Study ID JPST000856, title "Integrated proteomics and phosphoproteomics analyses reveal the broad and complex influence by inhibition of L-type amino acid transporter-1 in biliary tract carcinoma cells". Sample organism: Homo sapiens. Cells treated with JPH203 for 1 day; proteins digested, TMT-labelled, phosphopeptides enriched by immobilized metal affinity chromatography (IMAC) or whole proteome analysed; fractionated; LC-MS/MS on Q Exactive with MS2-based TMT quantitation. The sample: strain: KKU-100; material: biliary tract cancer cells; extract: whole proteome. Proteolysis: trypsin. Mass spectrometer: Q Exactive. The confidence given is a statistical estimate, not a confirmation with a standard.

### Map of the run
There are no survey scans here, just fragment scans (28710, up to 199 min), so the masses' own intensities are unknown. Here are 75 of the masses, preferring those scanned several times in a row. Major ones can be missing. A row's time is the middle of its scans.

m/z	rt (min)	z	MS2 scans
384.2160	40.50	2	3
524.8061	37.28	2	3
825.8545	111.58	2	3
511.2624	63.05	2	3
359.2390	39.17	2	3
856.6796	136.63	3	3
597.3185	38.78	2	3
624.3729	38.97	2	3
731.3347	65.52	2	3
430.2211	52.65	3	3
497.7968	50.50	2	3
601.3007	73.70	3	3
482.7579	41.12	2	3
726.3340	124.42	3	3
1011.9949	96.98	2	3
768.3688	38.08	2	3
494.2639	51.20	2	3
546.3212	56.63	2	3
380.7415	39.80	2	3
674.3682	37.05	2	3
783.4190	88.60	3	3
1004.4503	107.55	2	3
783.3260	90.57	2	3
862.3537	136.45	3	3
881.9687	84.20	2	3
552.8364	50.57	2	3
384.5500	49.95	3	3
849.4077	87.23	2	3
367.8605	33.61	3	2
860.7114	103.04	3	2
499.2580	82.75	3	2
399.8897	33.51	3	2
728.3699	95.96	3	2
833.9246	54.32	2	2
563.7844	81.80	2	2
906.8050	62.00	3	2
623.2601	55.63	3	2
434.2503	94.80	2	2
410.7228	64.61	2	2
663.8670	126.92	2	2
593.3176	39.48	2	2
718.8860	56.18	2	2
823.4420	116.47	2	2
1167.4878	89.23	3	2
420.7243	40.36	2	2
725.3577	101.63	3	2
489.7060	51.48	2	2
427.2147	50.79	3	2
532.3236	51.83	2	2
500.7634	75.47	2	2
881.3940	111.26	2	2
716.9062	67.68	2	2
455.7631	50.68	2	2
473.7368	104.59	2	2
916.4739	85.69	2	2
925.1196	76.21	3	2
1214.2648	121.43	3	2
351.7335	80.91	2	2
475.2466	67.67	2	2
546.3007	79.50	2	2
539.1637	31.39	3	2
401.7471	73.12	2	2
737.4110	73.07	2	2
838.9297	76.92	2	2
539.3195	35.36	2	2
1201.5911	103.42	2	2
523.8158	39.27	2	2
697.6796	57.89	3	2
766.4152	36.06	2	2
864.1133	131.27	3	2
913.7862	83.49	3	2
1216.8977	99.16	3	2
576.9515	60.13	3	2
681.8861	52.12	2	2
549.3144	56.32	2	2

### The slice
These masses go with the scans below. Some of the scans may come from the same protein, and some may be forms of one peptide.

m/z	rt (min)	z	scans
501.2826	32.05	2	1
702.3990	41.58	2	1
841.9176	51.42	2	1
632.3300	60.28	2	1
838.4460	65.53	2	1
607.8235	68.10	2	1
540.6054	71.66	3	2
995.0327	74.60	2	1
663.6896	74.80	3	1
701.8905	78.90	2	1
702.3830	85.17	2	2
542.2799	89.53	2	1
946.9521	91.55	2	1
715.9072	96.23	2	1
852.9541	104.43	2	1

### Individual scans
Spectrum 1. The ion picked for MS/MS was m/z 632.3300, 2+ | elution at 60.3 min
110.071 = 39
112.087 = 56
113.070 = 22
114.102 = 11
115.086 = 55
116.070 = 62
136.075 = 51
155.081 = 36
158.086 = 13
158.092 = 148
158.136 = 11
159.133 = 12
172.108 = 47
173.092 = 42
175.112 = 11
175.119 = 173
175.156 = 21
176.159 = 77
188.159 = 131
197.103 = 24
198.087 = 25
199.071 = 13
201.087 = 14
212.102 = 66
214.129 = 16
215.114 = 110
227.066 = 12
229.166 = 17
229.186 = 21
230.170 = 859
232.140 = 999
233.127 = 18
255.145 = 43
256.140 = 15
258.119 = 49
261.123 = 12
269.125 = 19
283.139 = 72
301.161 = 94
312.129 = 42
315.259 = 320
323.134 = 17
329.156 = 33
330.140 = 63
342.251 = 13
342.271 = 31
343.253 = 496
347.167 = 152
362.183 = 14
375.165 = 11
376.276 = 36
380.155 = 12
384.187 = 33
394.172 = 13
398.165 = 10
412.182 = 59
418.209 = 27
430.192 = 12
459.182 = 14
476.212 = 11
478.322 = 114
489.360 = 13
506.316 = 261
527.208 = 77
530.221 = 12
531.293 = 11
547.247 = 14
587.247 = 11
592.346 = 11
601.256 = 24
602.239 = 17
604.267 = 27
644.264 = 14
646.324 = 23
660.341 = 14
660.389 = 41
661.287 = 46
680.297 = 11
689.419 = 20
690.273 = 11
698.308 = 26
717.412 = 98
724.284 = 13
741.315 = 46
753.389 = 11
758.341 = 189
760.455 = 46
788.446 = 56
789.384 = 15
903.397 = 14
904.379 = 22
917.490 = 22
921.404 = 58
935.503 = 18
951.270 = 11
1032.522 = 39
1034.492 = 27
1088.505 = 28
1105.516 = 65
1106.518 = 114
Explained peaks:
mz,ion
175.119,y1 +R
232.140,y2 +G
347.167,y3 +N[Deamidated]
476.212,y4 +E
547.247,y5 +A
604.267,y6 +G
661.287,y7 +G
758.341,y8 +P
921.404,y9 +Y
343.253,b1 +[TMT6plex]-L
506.316,b2 +Y
660.389,b4 +PG
717.412,b5 +G
788.446,b6 +A
917.490,b7 +E
1032.522,b8 +N[Deamidated]
158.092,y1-NH3
214.129,y2-H2O
215.114,y2-NH3
329.156,y3-H2O
330.140,y3-NH3
459.182,y4-NH3
530.221,y5-NH3
644.264,y7-NH3
741.315,y8-NH3
903.397,y9-H2O
904.379,y9-NH3
315.259,a1
478.322,a2
689.419,a5
760.455,a6
155.081,internal-PG
173.092,internal-AE-CO
201.087,internal-AE
212.102,internal-PGG
233.127,internal-YP-CO
261.123,internal-YP
283.139,internal-PGGA
375.165,internal-YPGG
412.182,internal-PGGAE
527.208,internal-PGGAEN[Deamidated]
112.087,immonium R-NH3
136.075,immonium Y
230.170,intact tag
Peptide: [TMT6plex]-LYPGGAEN[Deamidated]GR
Probability: 0.99
From: GDH/6PGL endoplasmic bifunctional protein (H6PD, O95479)

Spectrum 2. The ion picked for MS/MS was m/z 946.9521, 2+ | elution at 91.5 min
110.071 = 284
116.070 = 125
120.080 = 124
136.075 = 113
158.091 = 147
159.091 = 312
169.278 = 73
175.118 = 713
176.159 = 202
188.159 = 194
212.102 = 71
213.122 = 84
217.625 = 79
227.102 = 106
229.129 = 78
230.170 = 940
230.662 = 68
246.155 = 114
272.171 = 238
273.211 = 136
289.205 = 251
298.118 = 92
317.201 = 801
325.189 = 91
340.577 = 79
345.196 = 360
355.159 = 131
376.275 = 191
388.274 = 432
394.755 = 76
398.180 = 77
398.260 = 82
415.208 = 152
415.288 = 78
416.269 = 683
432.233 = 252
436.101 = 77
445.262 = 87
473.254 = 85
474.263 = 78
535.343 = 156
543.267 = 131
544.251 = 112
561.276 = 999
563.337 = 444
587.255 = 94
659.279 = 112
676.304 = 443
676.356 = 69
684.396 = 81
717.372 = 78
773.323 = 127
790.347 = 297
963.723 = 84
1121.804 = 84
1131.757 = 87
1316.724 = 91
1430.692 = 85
Explained peaks:
mz,ion
175.118,y1 +R
246.155,y2 +A
432.233,y3 +W
561.276,y4 +E
676.304,y5 +N[Deamidated]
790.347,y6 +N
317.201,b1 +[TMT6plex]-S
416.269,b2 +V
563.337,b3 +F
158.091,y1-NH3
229.129,y2-NH3
415.208,y3-NH3
543.267,y4-H2O
544.251,y4-NH3
659.279,y5-NH3
773.323,y6-NH3
398.260,b2-H2O
289.205,a1
388.274,a2
535.343,a3
227.102,internal-PE
355.159,internal-PEQ
120.080,immonium F
159.091,immonium W
230.170,intact tag
Peptide: [TMT6plex]-SVFPEQAN[Deamidated]NN[Deamidated]EWAR
Probability: 0.75
Also possible: [TMT6plex]-SVFPEQANN[Deamidated]N[Deamidated]EWAR, 0.20
The site of the modification is ambiguous.
From: 26S proteasome non-ATPase regulatory subunit 3 (PSMD3, O43242)

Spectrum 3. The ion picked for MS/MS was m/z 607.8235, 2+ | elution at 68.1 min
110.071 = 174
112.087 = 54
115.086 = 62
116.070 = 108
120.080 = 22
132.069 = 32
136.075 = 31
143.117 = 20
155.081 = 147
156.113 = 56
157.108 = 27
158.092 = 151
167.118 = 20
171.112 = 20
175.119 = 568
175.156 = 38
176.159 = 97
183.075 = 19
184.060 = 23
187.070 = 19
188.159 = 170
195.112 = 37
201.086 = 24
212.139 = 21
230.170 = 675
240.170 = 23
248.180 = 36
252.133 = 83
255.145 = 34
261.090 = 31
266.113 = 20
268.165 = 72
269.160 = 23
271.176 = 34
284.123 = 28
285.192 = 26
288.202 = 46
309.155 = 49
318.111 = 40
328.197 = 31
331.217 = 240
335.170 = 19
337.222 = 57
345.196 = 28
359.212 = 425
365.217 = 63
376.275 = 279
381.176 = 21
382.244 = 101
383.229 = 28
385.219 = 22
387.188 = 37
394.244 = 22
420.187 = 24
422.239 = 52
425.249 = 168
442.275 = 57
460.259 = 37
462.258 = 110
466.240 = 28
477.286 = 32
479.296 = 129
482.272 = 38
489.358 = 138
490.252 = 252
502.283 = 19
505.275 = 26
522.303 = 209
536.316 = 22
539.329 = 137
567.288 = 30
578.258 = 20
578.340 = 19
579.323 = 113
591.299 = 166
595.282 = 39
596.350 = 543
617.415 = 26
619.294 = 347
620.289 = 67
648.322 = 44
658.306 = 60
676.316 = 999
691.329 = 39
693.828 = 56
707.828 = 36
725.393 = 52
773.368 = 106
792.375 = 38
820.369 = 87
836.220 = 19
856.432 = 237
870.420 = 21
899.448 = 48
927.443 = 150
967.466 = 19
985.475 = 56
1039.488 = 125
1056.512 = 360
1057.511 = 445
Explained peaks:
mz,ion
175.119,y1 +R
288.202,y2 +L
442.275,y4 +PG
539.329,y5 +P
596.350,y6 +G
725.393,y7 +E
856.432,y8 +M
359.212,b1 +[TMT6plex]-E
490.252,b2 +M
619.294,b3 +E
676.316,b4 +G
773.368,b5 +P
870.420,b6 +P
927.443,b7 +G
157.108,y1-H2O
158.092,y1-NH3
271.176,y2-NH3
328.197,y3-NH3
425.249,y4-NH3
522.303,y5-NH3
579.323,y6-NH3
658.306,b4-H2O
331.217,a1
462.258,a2
591.299,a3
648.322,a4
899.448,a7
143.117,internal-GL-CO
155.081,internal-GP
167.118,internal-PP-CO
171.112,internal-GL
187.070,internal-EG
195.112,internal-PP
252.133,internal-GPP
261.090,internal-ME
266.113,internal-EGP-H2O
268.165,internal-PGL
284.123,internal-EGP
309.155,internal-GPPG
318.111,internal-MEG
365.217,internal-PPGL
381.176,internal-EGPP
112.087,immonium R-NH3
230.170,intact tag
Peptide: [TMT6plex]-EMEGPPGLR
Probability: 0.99
From: GDH/6PGL endoplasmic bifunctional protein (H6PD, O95479)

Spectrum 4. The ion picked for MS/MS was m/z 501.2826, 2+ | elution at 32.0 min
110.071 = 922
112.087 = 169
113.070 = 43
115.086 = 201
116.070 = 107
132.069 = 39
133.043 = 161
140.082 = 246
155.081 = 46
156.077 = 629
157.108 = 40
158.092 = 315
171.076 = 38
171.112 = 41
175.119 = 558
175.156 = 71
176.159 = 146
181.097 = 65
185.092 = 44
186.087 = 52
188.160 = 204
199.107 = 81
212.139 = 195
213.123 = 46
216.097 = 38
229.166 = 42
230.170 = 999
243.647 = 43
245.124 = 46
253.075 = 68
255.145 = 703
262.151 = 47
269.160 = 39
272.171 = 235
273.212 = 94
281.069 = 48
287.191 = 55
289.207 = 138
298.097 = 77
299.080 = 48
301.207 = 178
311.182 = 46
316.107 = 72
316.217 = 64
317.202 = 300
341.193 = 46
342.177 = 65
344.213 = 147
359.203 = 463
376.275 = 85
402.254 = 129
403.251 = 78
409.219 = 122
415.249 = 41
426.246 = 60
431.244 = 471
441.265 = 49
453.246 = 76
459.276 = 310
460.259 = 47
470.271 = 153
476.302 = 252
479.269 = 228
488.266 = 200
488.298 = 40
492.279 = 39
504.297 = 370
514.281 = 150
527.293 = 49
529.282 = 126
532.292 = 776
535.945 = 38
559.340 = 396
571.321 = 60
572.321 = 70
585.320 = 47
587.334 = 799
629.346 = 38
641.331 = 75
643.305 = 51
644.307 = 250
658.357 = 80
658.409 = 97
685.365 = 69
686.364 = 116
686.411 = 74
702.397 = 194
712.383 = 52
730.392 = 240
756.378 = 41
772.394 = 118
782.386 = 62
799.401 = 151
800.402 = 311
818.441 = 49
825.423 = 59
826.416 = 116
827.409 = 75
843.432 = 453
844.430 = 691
Explained peaks:
mz,ion
175.119,y1 +R
272.171,y2 +P
470.271,y4 +PT
571.321,y5 +T
685.365,y6 +N
317.202,b1 +[TMT6plex]-S
431.244,b2 +N
532.292,b3 +T
629.346,b4 +P
730.392,b5 +T
157.108,y1-H2O
158.092,y1-NH3
255.145,y2-NH3
453.246,y4-NH3
514.281,b3-H2O
712.383,b5-H2O
289.207,a1
403.251,a2
504.297,a3
702.397,a5
492.279,p-H2O^2
112.087,immonium R-NH3
230.170,intact tag
Peptide: [TMT6plex]-SNTPTPR
Probability: 0.98
From: Transducin-like enhancer protein 3 (TLE3, Q04726) (or a close relative)

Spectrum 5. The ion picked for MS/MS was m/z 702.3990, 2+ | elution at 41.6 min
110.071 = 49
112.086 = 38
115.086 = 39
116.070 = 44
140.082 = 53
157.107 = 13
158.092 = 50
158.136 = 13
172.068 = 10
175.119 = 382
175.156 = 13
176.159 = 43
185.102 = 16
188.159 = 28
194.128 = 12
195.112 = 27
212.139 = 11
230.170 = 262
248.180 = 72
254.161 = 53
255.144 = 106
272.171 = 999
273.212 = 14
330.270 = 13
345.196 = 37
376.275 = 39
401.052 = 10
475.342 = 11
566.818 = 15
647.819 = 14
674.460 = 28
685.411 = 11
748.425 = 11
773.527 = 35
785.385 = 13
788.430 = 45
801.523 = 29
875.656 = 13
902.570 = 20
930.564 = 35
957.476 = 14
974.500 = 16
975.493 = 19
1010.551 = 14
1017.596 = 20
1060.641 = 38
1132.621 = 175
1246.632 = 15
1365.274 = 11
Explained peaks:
mz,ion
175.119,y1 +R
272.171,y2 +P
345.196,b1 +[TMT6plex]-D
801.523,b3 +K[TMT6plex]V
930.564,b4 +E
1017.596,b5 +S
1132.621,b6 +D
566.818,b6^2
157.107,y1-H2O
158.092,y1-NH3
254.161,y2-H2O
255.144,y2-NH3
674.460,a2
773.527,a3
902.570,a4
112.086,immonium R-NH3
230.170,intact tag
Peptide: [TMT6plex]-DK[TMT6plex]VESDPR
Probability: 0.85
From: Transcription elongation regulator 1 (TCERG1, O14776)

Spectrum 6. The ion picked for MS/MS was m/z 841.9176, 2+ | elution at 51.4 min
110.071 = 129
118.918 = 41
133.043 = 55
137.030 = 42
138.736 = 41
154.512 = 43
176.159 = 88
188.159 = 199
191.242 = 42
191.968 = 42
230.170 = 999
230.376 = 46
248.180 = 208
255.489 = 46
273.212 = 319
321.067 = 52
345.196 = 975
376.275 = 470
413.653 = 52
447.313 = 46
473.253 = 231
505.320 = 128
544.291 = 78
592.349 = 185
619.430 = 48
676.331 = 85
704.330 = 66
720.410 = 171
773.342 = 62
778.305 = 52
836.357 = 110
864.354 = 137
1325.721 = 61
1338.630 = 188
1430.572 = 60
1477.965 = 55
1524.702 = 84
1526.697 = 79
Explained peaks:
mz,ion
376.275,y1 +K[TMT6plex]
505.320,y2 +E
592.349,y3 +S
720.410,y4 +Q
1338.630,y9
345.196,b1 +[TMT6plex]-N[Deamidated]
473.253,b2 +Q
544.291,b3 +A
704.330,b4 +C[Carbamidomethyl]
864.354,b5 +C[Carbamidomethyl]
676.331,a4
836.357,a5
321.067,internal-C[Carbamidomethyl]C[Carbamidomethyl]
133.043,immonium C(cam)
230.170,intact tag
Peptide: [TMT6plex]-N[Deamidated]QAC[Carbamidomethyl]C[Carbamidomethyl]VQSEK[TMT6plex]
Probability: 0.99
From: GDH/6PGL endoplasmic bifunctional protein (H6PD, O95479)

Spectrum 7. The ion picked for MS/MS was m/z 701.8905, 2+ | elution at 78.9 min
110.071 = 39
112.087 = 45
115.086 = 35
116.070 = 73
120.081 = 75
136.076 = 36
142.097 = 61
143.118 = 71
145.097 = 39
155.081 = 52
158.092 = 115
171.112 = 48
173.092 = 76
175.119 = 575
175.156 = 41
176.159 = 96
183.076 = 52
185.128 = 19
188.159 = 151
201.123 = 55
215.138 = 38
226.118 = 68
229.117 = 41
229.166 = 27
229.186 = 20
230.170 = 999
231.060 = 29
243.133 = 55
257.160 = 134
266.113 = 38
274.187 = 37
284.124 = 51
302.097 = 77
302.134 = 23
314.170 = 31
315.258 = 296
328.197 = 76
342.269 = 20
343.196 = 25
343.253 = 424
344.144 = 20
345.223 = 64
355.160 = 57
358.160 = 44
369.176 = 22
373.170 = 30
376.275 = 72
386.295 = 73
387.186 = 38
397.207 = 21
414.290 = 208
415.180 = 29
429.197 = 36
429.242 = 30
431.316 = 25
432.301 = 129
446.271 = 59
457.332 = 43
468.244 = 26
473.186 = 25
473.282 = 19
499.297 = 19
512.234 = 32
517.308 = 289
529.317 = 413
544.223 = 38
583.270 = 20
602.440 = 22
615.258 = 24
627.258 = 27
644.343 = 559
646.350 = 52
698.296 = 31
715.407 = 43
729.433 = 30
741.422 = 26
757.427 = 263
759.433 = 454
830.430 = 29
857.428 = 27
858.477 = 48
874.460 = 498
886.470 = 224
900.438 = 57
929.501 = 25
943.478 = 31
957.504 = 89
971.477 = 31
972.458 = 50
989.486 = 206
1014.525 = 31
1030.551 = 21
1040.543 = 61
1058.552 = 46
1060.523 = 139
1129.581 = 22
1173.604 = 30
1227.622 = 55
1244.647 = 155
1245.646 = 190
Explained peaks:
mz,ion
175.119,y1 +R
274.187,y2 +V
345.223,y3 +A
446.271,y4 +T
517.308,y5 +A
646.350,y6 +E
759.433,y7 +I
874.460,y8 +D
989.486,y9 +N[Deamidated]
1060.523,y10 +A
343.253,b1 +[TMT6plex]-L
414.290,b2 +A
529.317,b3 +N[Deamidated]
644.343,b4 +D
757.427,b5 +I
886.470,b6 +E
957.504,b7 +A
1058.552,b8 +T
1129.581,b9 +A
158.092,y1-NH3
257.160,y2-NH3
328.197,y3-NH3
429.242,y4-NH3
499.297,y5-H2O
741.422,y7-H2O
857.428,y8-NH3
971.477,y9-H2O
972.458,y9-NH3
1040.543,b8-H2O
315.258,a1
386.295,a2
729.433,a5
858.477,a6
1030.551,a8
143.118,internal-AV-CO
145.097,internal-AT-CO
155.081,internal-AT-H2O
171.112,internal-AV
173.092,internal-AT
201.123,internal-DI-CO
215.138,internal-IE-CO
229.117,internal-DI
231.060,internal-N[Deamidated]D
243.133,internal-IE
284.124,internal-EAT-H2O
302.097,internal-AN[Deamidated]D
302.134,internal-EAT
314.170,internal-IEA
343.196,internal-ATAV
344.144,internal-N[Deamidated]DI
358.160,internal-DIE
373.170,internal-EATA
415.180,internal-AN[Deamidated]DI
429.197,internal-DIEA
473.186,internal-N[Deamidated]DIE
112.087,immonium R-NH3
230.170,intact tag
Peptide: [TMT6plex]-LAN[Deamidated]DIEATAVR
Probability: 0.99
From: GDH/6PGL endoplasmic bifunctional protein (H6PD, O95479)

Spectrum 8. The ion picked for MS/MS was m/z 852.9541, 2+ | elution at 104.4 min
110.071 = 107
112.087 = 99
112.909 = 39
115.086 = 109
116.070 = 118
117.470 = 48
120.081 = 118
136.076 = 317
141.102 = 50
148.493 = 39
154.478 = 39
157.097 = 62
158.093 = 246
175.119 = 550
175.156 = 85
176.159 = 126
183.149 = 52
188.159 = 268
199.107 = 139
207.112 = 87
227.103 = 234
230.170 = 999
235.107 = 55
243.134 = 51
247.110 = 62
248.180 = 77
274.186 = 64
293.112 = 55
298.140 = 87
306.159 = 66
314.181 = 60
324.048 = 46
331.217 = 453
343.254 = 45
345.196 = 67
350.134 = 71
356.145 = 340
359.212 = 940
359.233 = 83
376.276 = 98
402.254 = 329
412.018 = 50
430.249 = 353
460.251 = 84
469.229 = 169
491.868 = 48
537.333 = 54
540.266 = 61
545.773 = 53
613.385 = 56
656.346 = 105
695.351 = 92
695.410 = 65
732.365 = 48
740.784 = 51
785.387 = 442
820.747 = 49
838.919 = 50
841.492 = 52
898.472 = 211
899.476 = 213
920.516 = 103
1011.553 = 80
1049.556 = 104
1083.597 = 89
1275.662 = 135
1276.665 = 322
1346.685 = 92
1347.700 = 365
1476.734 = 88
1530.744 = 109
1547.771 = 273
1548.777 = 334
Explained peaks:
mz,ion
175.119,y1 +R
274.186,y2 +V
460.251,y4 +EG
920.516,y8
1049.556,y9 +E
1275.662,y11 +PE
1346.685,y12 +A
359.212,b1 +[TMT6plex]-E
430.249,b2 +A
656.346,b4 +PE
785.387,b5 +E
898.472,b6 +L
1011.553,b7 +L
158.093,y1-NH3
314.181,y3-NH3
331.217,a1
402.254,a2
157.097,internal-GV
199.107,internal-PE-CO
207.112,internal-AY-CO
227.103,internal-PE
235.107,internal-AY
243.134,internal-EL
293.112,internal-YE
298.140,internal-APE
350.134,internal-YEG
356.145,internal-PEE
469.229,internal-PEEL
112.087,immonium R-NH3
136.076,immonium Y
230.170,intact tag
899.476,b6 13C
Peptide: [TMT6plex]-EAPEELLAYEGVR
Probability: 0.99
From: Transducin beta-like protein 3 (TBL3, Q12788)

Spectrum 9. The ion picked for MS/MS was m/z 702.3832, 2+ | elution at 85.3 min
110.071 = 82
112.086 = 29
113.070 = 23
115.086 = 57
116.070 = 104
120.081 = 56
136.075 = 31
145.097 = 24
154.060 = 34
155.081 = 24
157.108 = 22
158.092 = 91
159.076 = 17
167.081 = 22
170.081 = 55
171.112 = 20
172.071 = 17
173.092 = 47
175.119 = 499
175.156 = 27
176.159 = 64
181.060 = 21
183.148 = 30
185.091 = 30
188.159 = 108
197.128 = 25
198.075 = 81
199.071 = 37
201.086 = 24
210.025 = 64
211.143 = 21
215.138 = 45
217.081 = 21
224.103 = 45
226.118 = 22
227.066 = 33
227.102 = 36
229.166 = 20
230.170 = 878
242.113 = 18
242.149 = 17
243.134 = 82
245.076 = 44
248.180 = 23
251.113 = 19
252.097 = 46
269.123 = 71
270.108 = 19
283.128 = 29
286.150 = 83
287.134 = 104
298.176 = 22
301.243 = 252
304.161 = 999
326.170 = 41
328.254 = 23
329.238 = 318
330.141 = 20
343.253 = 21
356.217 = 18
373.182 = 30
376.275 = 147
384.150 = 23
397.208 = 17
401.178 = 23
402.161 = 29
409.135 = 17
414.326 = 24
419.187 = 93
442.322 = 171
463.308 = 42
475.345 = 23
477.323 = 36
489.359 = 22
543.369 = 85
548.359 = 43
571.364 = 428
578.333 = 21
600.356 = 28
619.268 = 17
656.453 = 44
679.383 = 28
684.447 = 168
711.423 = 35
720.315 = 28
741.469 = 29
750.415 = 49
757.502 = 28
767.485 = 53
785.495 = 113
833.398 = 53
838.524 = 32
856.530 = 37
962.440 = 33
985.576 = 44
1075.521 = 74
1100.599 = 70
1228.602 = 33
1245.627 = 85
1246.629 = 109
Explained peaks:
mz,ion
175.119,y1 +R
304.161,y2 +E
419.187,y3 +N[Deamidated]
619.268,y5 +AE
720.315,y6 +T
833.398,y7 +L
962.440,y8 +E
1075.521,y9 +L
329.238,b1 +[TMT6plex]-V
442.322,b2 +L
571.364,b3 +E
684.447,b4 +L
785.495,b5 +T
856.530,b6 +A
985.576,b7 +E
1100.599,b8 +N[Deamidated]
157.108,y1-H2O
158.092,y1-NH3
286.150,y2-H2O
287.134,y2-NH3
401.178,y3-H2O
402.161,y3-NH3
767.485,b5-H2O
838.524,b6-H2O
301.243,a1
414.326,a2
543.369,a3
656.453,a4
757.502,a5
145.097,internal-TA-CO
155.081,internal-TA-H2O
173.092,internal-TA
197.128,internal-LT-H2O
201.086,internal-AE
215.138,internal-LT
217.081,internal-EN[Deamidated]-CO
227.066,internal-EN[Deamidated]-H2O
243.134,internal-LE
245.076,internal-EN[Deamidated]
356.217,internal-LEL
112.086,immonium R-NH3
230.170,intact tag
Peptide: [TMT6plex]-VLELTAEN[Deamidated]ER
Probability: 0.99
From: CCAAT/enhancer-binding protein beta (CEBPB, P17676)

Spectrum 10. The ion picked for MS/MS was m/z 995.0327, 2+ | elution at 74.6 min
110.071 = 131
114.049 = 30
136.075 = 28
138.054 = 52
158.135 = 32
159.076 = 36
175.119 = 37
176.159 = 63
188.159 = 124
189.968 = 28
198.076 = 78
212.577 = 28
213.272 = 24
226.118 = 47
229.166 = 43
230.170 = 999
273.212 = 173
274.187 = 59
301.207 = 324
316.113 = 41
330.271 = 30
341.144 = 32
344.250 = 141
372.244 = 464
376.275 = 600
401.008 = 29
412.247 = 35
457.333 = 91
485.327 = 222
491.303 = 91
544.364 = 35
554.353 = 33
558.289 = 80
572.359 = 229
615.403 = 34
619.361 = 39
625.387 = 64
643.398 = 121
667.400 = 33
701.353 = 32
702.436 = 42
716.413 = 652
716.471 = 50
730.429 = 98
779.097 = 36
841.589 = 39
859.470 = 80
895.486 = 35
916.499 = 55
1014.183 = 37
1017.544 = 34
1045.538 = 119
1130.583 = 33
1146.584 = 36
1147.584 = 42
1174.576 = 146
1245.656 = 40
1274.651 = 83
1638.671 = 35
Explained peaks:
mz,ion
376.275,y1 +K[TMT6plex]
491.303,y2 +D
619.361,y3 +Q
716.413,y4 +P
1130.583,y8
301.207,b1 +[TMT6plex]-A
372.244,b2 +A
485.327,b3 +L
572.359,b4 +S
643.398,b5 +A
730.429,b6 +S
859.470,b7 +E
916.499,b8 +G
1045.538,b9 +E
1174.576,b10 +E
554.353,b4-H2O
625.387,b5-H2O
273.212,a1
344.250,a2
457.333,a3
544.364,a4
615.403,a5
702.436,a6
1017.544,a9
1146.584,a10
159.076,internal-SA
226.118,internal-PQ
316.113,internal-EGE
341.144,internal-PQD
230.170,intact tag
1147.584,a10 13C
Peptide: [TMT6plex]-AALSASEGEEVPQDK[TMT6plex]
Probability: 0.99
From: Apoptosis-inducing factor 1, mitochondrial (AIFM1, O95831)

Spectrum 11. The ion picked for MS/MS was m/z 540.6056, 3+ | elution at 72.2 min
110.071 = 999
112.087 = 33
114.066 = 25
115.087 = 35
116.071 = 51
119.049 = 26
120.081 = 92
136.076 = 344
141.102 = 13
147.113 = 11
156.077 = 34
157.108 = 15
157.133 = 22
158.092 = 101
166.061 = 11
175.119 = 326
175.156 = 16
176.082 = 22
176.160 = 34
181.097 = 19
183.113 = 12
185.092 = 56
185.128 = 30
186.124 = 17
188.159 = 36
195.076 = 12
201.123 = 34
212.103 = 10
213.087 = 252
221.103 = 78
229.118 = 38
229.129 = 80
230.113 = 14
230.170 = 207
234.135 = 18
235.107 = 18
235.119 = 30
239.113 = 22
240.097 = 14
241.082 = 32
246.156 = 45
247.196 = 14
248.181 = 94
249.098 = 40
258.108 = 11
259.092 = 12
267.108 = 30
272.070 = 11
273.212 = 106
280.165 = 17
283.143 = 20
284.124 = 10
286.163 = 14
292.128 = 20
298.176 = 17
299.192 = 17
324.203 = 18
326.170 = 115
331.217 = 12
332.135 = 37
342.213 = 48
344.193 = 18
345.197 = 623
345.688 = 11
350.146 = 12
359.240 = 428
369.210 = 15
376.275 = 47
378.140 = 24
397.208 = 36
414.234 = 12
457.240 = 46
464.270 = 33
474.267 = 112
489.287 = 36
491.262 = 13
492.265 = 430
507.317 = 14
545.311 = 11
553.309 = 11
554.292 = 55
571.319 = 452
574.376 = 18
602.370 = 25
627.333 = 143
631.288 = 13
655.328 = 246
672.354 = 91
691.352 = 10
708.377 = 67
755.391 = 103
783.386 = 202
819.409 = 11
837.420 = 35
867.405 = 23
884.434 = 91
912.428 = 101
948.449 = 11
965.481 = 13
Explained peaks:
mz,ion
175.119,y1 +R
246.156,y2 +A
359.240,y3 +L
474.267,y4 +D
571.319,y5 +P
286.163,y5^2
708.377,y6 +H
837.420,y7 +E
965.481,y8 +Q
345.197,b1 +[TMT6plex]-N[Deamidated]
492.265,b2 +F
655.328,b3 +Y
783.386,b4 +Q
912.428,b5 +E
631.288,b8^2 +HPD
157.108,y1-H2O
158.092,y1-NH3
229.129,y2-NH3
342.213,y3-NH3
457.240,y4-NH3
553.309,y5-H2O
554.292,y5-NH3
691.352,y6-NH3
345.688,y6-H2O^2
819.409,y7-H2O
948.449,y8-NH3
464.270,a2
627.333,a3
755.391,a4
884.434,a5
157.133,internal-LA-CO
185.092,internal-PD-CO
185.128,internal-LA
201.123,internal-DL-CO
213.087,internal-PD
229.118,internal-DL
230.113,internal-QE-CO
235.119,internal-HP
239.113,internal-EH-CO
240.097,internal-QE-H2O
249.098,internal-EH-H2O
258.108,internal-QE
267.108,internal-EH
292.128,internal-YQ
326.170,internal-PDL
350.146,internal-HPD
397.208,internal-PDLA
110.071,immonium H
112.087,immonium R-NH3
120.081,immonium F
136.076,immonium Y
230.170,intact tag
Peptide: [TMT6plex]-N[Deamidated]FYQEHPDLAR
Probability: 0.99
From: Probable ATP-dependent RNA helicase DDX5 (DDX5, P17844)

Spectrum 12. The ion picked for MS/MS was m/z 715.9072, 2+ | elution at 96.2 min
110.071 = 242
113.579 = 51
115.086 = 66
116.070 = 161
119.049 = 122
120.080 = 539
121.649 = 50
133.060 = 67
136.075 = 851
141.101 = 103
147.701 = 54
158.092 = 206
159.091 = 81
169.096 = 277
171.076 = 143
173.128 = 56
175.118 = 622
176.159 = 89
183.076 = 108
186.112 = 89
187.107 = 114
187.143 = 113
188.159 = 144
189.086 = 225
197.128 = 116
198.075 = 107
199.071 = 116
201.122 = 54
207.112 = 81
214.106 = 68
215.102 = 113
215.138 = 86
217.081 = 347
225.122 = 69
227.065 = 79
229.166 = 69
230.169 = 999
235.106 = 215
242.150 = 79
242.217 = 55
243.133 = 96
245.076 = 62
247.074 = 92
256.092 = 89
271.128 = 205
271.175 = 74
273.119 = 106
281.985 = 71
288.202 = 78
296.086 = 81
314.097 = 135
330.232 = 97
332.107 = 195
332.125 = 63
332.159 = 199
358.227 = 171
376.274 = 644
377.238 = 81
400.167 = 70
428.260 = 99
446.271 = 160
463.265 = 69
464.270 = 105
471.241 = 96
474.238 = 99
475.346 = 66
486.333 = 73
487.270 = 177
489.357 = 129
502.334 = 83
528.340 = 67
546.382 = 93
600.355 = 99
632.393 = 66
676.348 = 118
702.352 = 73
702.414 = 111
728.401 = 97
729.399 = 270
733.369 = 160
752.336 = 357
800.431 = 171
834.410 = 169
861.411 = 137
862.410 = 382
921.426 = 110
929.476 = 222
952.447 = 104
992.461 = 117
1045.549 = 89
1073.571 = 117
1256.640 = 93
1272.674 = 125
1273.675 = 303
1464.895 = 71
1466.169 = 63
Explained peaks:
mz,ion
175.118,y1 +R
288.202,y2 +L
502.334,y4 +LT
702.414,y6 +AE
1073.571,y9 +ELE
358.227,b1 +[TMT6plex]-Q
487.270,b2 +E
600.355,b3 +L
729.399,b4 +E
800.431,b5 +A
929.476,b6 +E
158.092,y1-NH3
271.175,y2-NH3
330.232,a1
230.169,intact tag
Peptide: [TMT6plex]-QELEAELTLR
Probability: 0.99
From: Kinetochore-associated protein 1 (KNTC1, P50748)

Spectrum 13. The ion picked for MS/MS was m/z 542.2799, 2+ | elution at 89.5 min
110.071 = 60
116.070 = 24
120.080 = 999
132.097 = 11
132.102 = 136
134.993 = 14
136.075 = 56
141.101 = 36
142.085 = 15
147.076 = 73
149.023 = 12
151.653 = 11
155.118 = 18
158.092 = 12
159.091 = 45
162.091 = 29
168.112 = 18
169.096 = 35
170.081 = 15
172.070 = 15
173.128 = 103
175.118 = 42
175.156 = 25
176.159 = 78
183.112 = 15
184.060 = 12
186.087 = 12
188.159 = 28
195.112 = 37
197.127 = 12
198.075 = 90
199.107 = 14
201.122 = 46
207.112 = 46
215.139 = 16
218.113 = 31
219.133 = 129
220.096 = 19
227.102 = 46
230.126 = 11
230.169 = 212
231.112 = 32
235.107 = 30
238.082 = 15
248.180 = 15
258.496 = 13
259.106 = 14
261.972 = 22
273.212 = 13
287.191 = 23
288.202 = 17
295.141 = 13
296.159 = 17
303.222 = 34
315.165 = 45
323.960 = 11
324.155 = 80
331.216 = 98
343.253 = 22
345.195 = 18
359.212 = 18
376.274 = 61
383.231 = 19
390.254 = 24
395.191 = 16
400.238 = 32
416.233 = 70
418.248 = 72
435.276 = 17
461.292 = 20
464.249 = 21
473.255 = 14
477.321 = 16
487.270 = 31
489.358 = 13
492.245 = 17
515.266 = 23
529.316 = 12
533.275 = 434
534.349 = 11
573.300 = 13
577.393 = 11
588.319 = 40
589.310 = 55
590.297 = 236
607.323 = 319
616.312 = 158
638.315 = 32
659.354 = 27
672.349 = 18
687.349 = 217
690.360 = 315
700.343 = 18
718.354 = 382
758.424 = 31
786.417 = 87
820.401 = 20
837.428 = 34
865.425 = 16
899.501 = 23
Explained peaks:
mz,ion
132.102,y1 +L
219.133,y2 +S
331.216,b1 +[TMT6plex]-T
418.248,b2 +S
533.275,b3 +D
590.297,b4 +G
718.354,b5 +Q
865.425,b6 +F
201.122,y2-H2O
400.238,b2-H2O
515.266,b3-H2O
700.343,b5-H2O
303.222,a1
390.254,a2
690.360,a5
837.428,a6
158.092,internal-GQ-CO
186.087,internal-GQ
207.112,internal-FS-CO
235.107,internal-FS
120.080,immonium F
230.169,intact tag
Peptide: [TMT6plex]-TSDGQFSL
Probability: 0.99
From: Zinc finger protein 740 (ZNF740, Q8NDX6)

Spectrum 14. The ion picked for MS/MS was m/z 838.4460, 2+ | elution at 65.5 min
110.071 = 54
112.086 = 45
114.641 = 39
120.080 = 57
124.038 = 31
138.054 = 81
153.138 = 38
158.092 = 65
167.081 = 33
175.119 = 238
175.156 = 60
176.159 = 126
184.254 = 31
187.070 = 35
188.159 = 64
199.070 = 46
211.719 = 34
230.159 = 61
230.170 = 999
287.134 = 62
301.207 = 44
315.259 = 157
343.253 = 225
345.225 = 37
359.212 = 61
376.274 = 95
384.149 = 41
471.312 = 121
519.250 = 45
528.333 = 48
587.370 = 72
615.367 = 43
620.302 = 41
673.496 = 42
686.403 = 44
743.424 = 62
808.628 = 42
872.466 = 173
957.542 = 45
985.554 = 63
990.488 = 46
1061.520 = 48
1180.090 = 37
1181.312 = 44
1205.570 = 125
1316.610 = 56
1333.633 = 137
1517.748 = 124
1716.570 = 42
Explained peaks:
mz,ion
175.119,y1 +R
519.250,y4 +SQE
620.302,y5 +T
990.488,y9
1061.520,y10 +A
1205.570,y12 +GS
1333.633,y13 +Q
343.253,b1 +[TMT6plex]-I
471.312,b2 +Q
528.333,b3 +G
615.367,b4 +S
686.403,b5 +A
743.424,b6 +G
872.466,b7 +E
985.554,b8 +I
158.092,y1-NH3
287.134,y2-NH3
1316.610,y13-NH3
315.259,a1
587.370,a4
187.070,internal-GE
112.086,immonium R-NH3
230.170,intact tag
Peptide: [TMT6plex]-IQGSAGEIATSQER
Probability: 0.99
From: NFX1-type zinc finger-containing protein 1 (ZNFX1, Q9P2E3)

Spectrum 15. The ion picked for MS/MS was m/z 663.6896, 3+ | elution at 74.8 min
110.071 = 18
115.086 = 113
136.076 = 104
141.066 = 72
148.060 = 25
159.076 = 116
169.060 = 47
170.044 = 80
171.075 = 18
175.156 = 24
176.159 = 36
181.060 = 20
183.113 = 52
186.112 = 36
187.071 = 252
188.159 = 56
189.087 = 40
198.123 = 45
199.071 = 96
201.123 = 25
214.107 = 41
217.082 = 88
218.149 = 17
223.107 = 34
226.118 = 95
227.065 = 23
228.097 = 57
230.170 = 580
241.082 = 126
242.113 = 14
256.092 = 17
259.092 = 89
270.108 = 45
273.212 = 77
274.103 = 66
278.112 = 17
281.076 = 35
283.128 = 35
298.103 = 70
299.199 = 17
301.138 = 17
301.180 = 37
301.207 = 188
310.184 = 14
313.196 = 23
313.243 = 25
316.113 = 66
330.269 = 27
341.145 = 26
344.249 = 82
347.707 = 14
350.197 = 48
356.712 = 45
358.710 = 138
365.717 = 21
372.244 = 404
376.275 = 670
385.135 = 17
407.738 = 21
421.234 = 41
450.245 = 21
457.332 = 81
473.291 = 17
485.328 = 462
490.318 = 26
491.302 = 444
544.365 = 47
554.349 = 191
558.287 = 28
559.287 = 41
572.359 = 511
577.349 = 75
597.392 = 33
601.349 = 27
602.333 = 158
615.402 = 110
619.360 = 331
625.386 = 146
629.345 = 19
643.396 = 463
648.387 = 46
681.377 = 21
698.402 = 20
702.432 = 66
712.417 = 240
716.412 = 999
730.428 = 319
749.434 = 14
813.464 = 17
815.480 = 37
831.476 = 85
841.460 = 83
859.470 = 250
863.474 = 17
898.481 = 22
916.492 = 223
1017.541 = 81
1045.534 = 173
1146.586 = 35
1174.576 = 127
Same neutral mass as scan 10, at another charge and at about the same time. The peaks in common include scan 10's b7, b8, b9, b10, y1, y2, y3 and y4.
Explained peaks:
mz,ion
376.275,y1 +K[TMT6plex]
491.302,y2 +D
619.360,y3 +Q
310.184,y3^2
716.412,y4 +P
358.710,y4^2
815.480,y5 +V
301.207,b1 +[TMT6plex]-A
372.244,b2 +A
485.328,b3 +L
572.359,b4 +S
643.396,b5 +A
730.428,b6 +S
859.470,b7 +E
916.492,b8 +G
1045.534,b9 +E
1174.576,b10 +E
473.291,y2-H2O
601.349,y3-H2O
602.333,y3-NH3
301.180,y3-H2O^2
698.402,y4-H2O
350.197,y4-NH3^2
554.349,b4-H2O
625.386,b5-H2O
712.417,b6-H2O
841.460,b7-H2O
898.481,b8-H2O
273.212,a1
344.249,a2
457.332,a3
544.365,a4
615.402,a5
702.432,a6
831.476,a7
1017.541,a9
1146.586,a10
141.066,internal-SA-H2O
159.076,internal-SA
169.060,internal-EG-H2O
183.113,internal-LS-H2O
187.071,internal-EG
189.087,internal-SE-CO
198.123,internal-PQ-CO
199.071,internal-SE-H2O
201.123,internal-LS
217.082,internal-SE
226.118,internal-PQ
241.082,internal-EE-H2O
256.092,internal-SEG-H2O
259.092,internal-EE
274.103,internal-SEG
298.103,internal-EGE-H2O
316.113,internal-EGE
341.145,internal-PQD
230.170,intact tag
Peptide: [TMT6plex]-AALSASEGEEVPQDK[TMT6plex]
Probability: 0.99
From: Apoptosis-inducing factor 1, mitochondrial (AIFM1, O95831)

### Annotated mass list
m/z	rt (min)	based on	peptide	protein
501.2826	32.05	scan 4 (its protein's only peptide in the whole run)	[TMT6plex]-SNTPTPR	TLE3 (or a close relative) (rests on one peptide)
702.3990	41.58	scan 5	[TMT6plex]-DK[TMT6plex]VESDPR	TCERG1
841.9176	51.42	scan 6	[TMT6plex]-N[Deamidated]QAC[Carbamidomethyl]C[Carbamidomethyl]VQSEK[TMT6plex]	H6PD
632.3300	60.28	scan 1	[TMT6plex]-LYPGGAEN[Deamidated]GR	H6PD
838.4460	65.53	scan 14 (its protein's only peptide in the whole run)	[TMT6plex]-IQGSAGEIATSQER	ZNFX1 (rests on one peptide)
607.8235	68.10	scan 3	[TMT6plex]-EMEGPPGLR	H6PD
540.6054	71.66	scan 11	[TMT6plex]-N[Deamidated]FYQEHPDLAR	DDX5
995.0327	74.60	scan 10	[TMT6plex]-AALSASEGEEVPQDK[TMT6plex]	AIFM1
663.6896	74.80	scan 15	[TMT6plex]-AALSASEGEEVPQDK[TMT6plex]	AIFM1
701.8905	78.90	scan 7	[TMT6plex]-LAN[Deamidated]DIEATAVR	H6PD
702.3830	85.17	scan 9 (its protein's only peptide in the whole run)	[TMT6plex]-VLELTAEN[Deamidated]ER	CEBPB (rests on one peptide)
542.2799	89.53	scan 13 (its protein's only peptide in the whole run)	[TMT6plex]-TSDGQFSL	ZNF740 (rests on one peptide)
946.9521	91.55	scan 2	[TMT6plex]-SVFPEQAN[Deamidated]NN[Deamidated]EWAR (site uncertain)	PSMD3
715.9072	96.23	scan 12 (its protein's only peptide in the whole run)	[TMT6plex]-QELEAELTLR	KNTC1 (rests on one peptide)
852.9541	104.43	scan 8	[TMT6plex]-EAPEELLAYEGVR	TBL3

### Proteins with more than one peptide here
- Scans 1, 3, 6 and 7: 4 peptides of GDH/6PGL endoplasmic bifunctional protein (H6PD, O95479). These scans cover residues 375-384, 429-437, 500-509 and 567-577 of its 791 residues.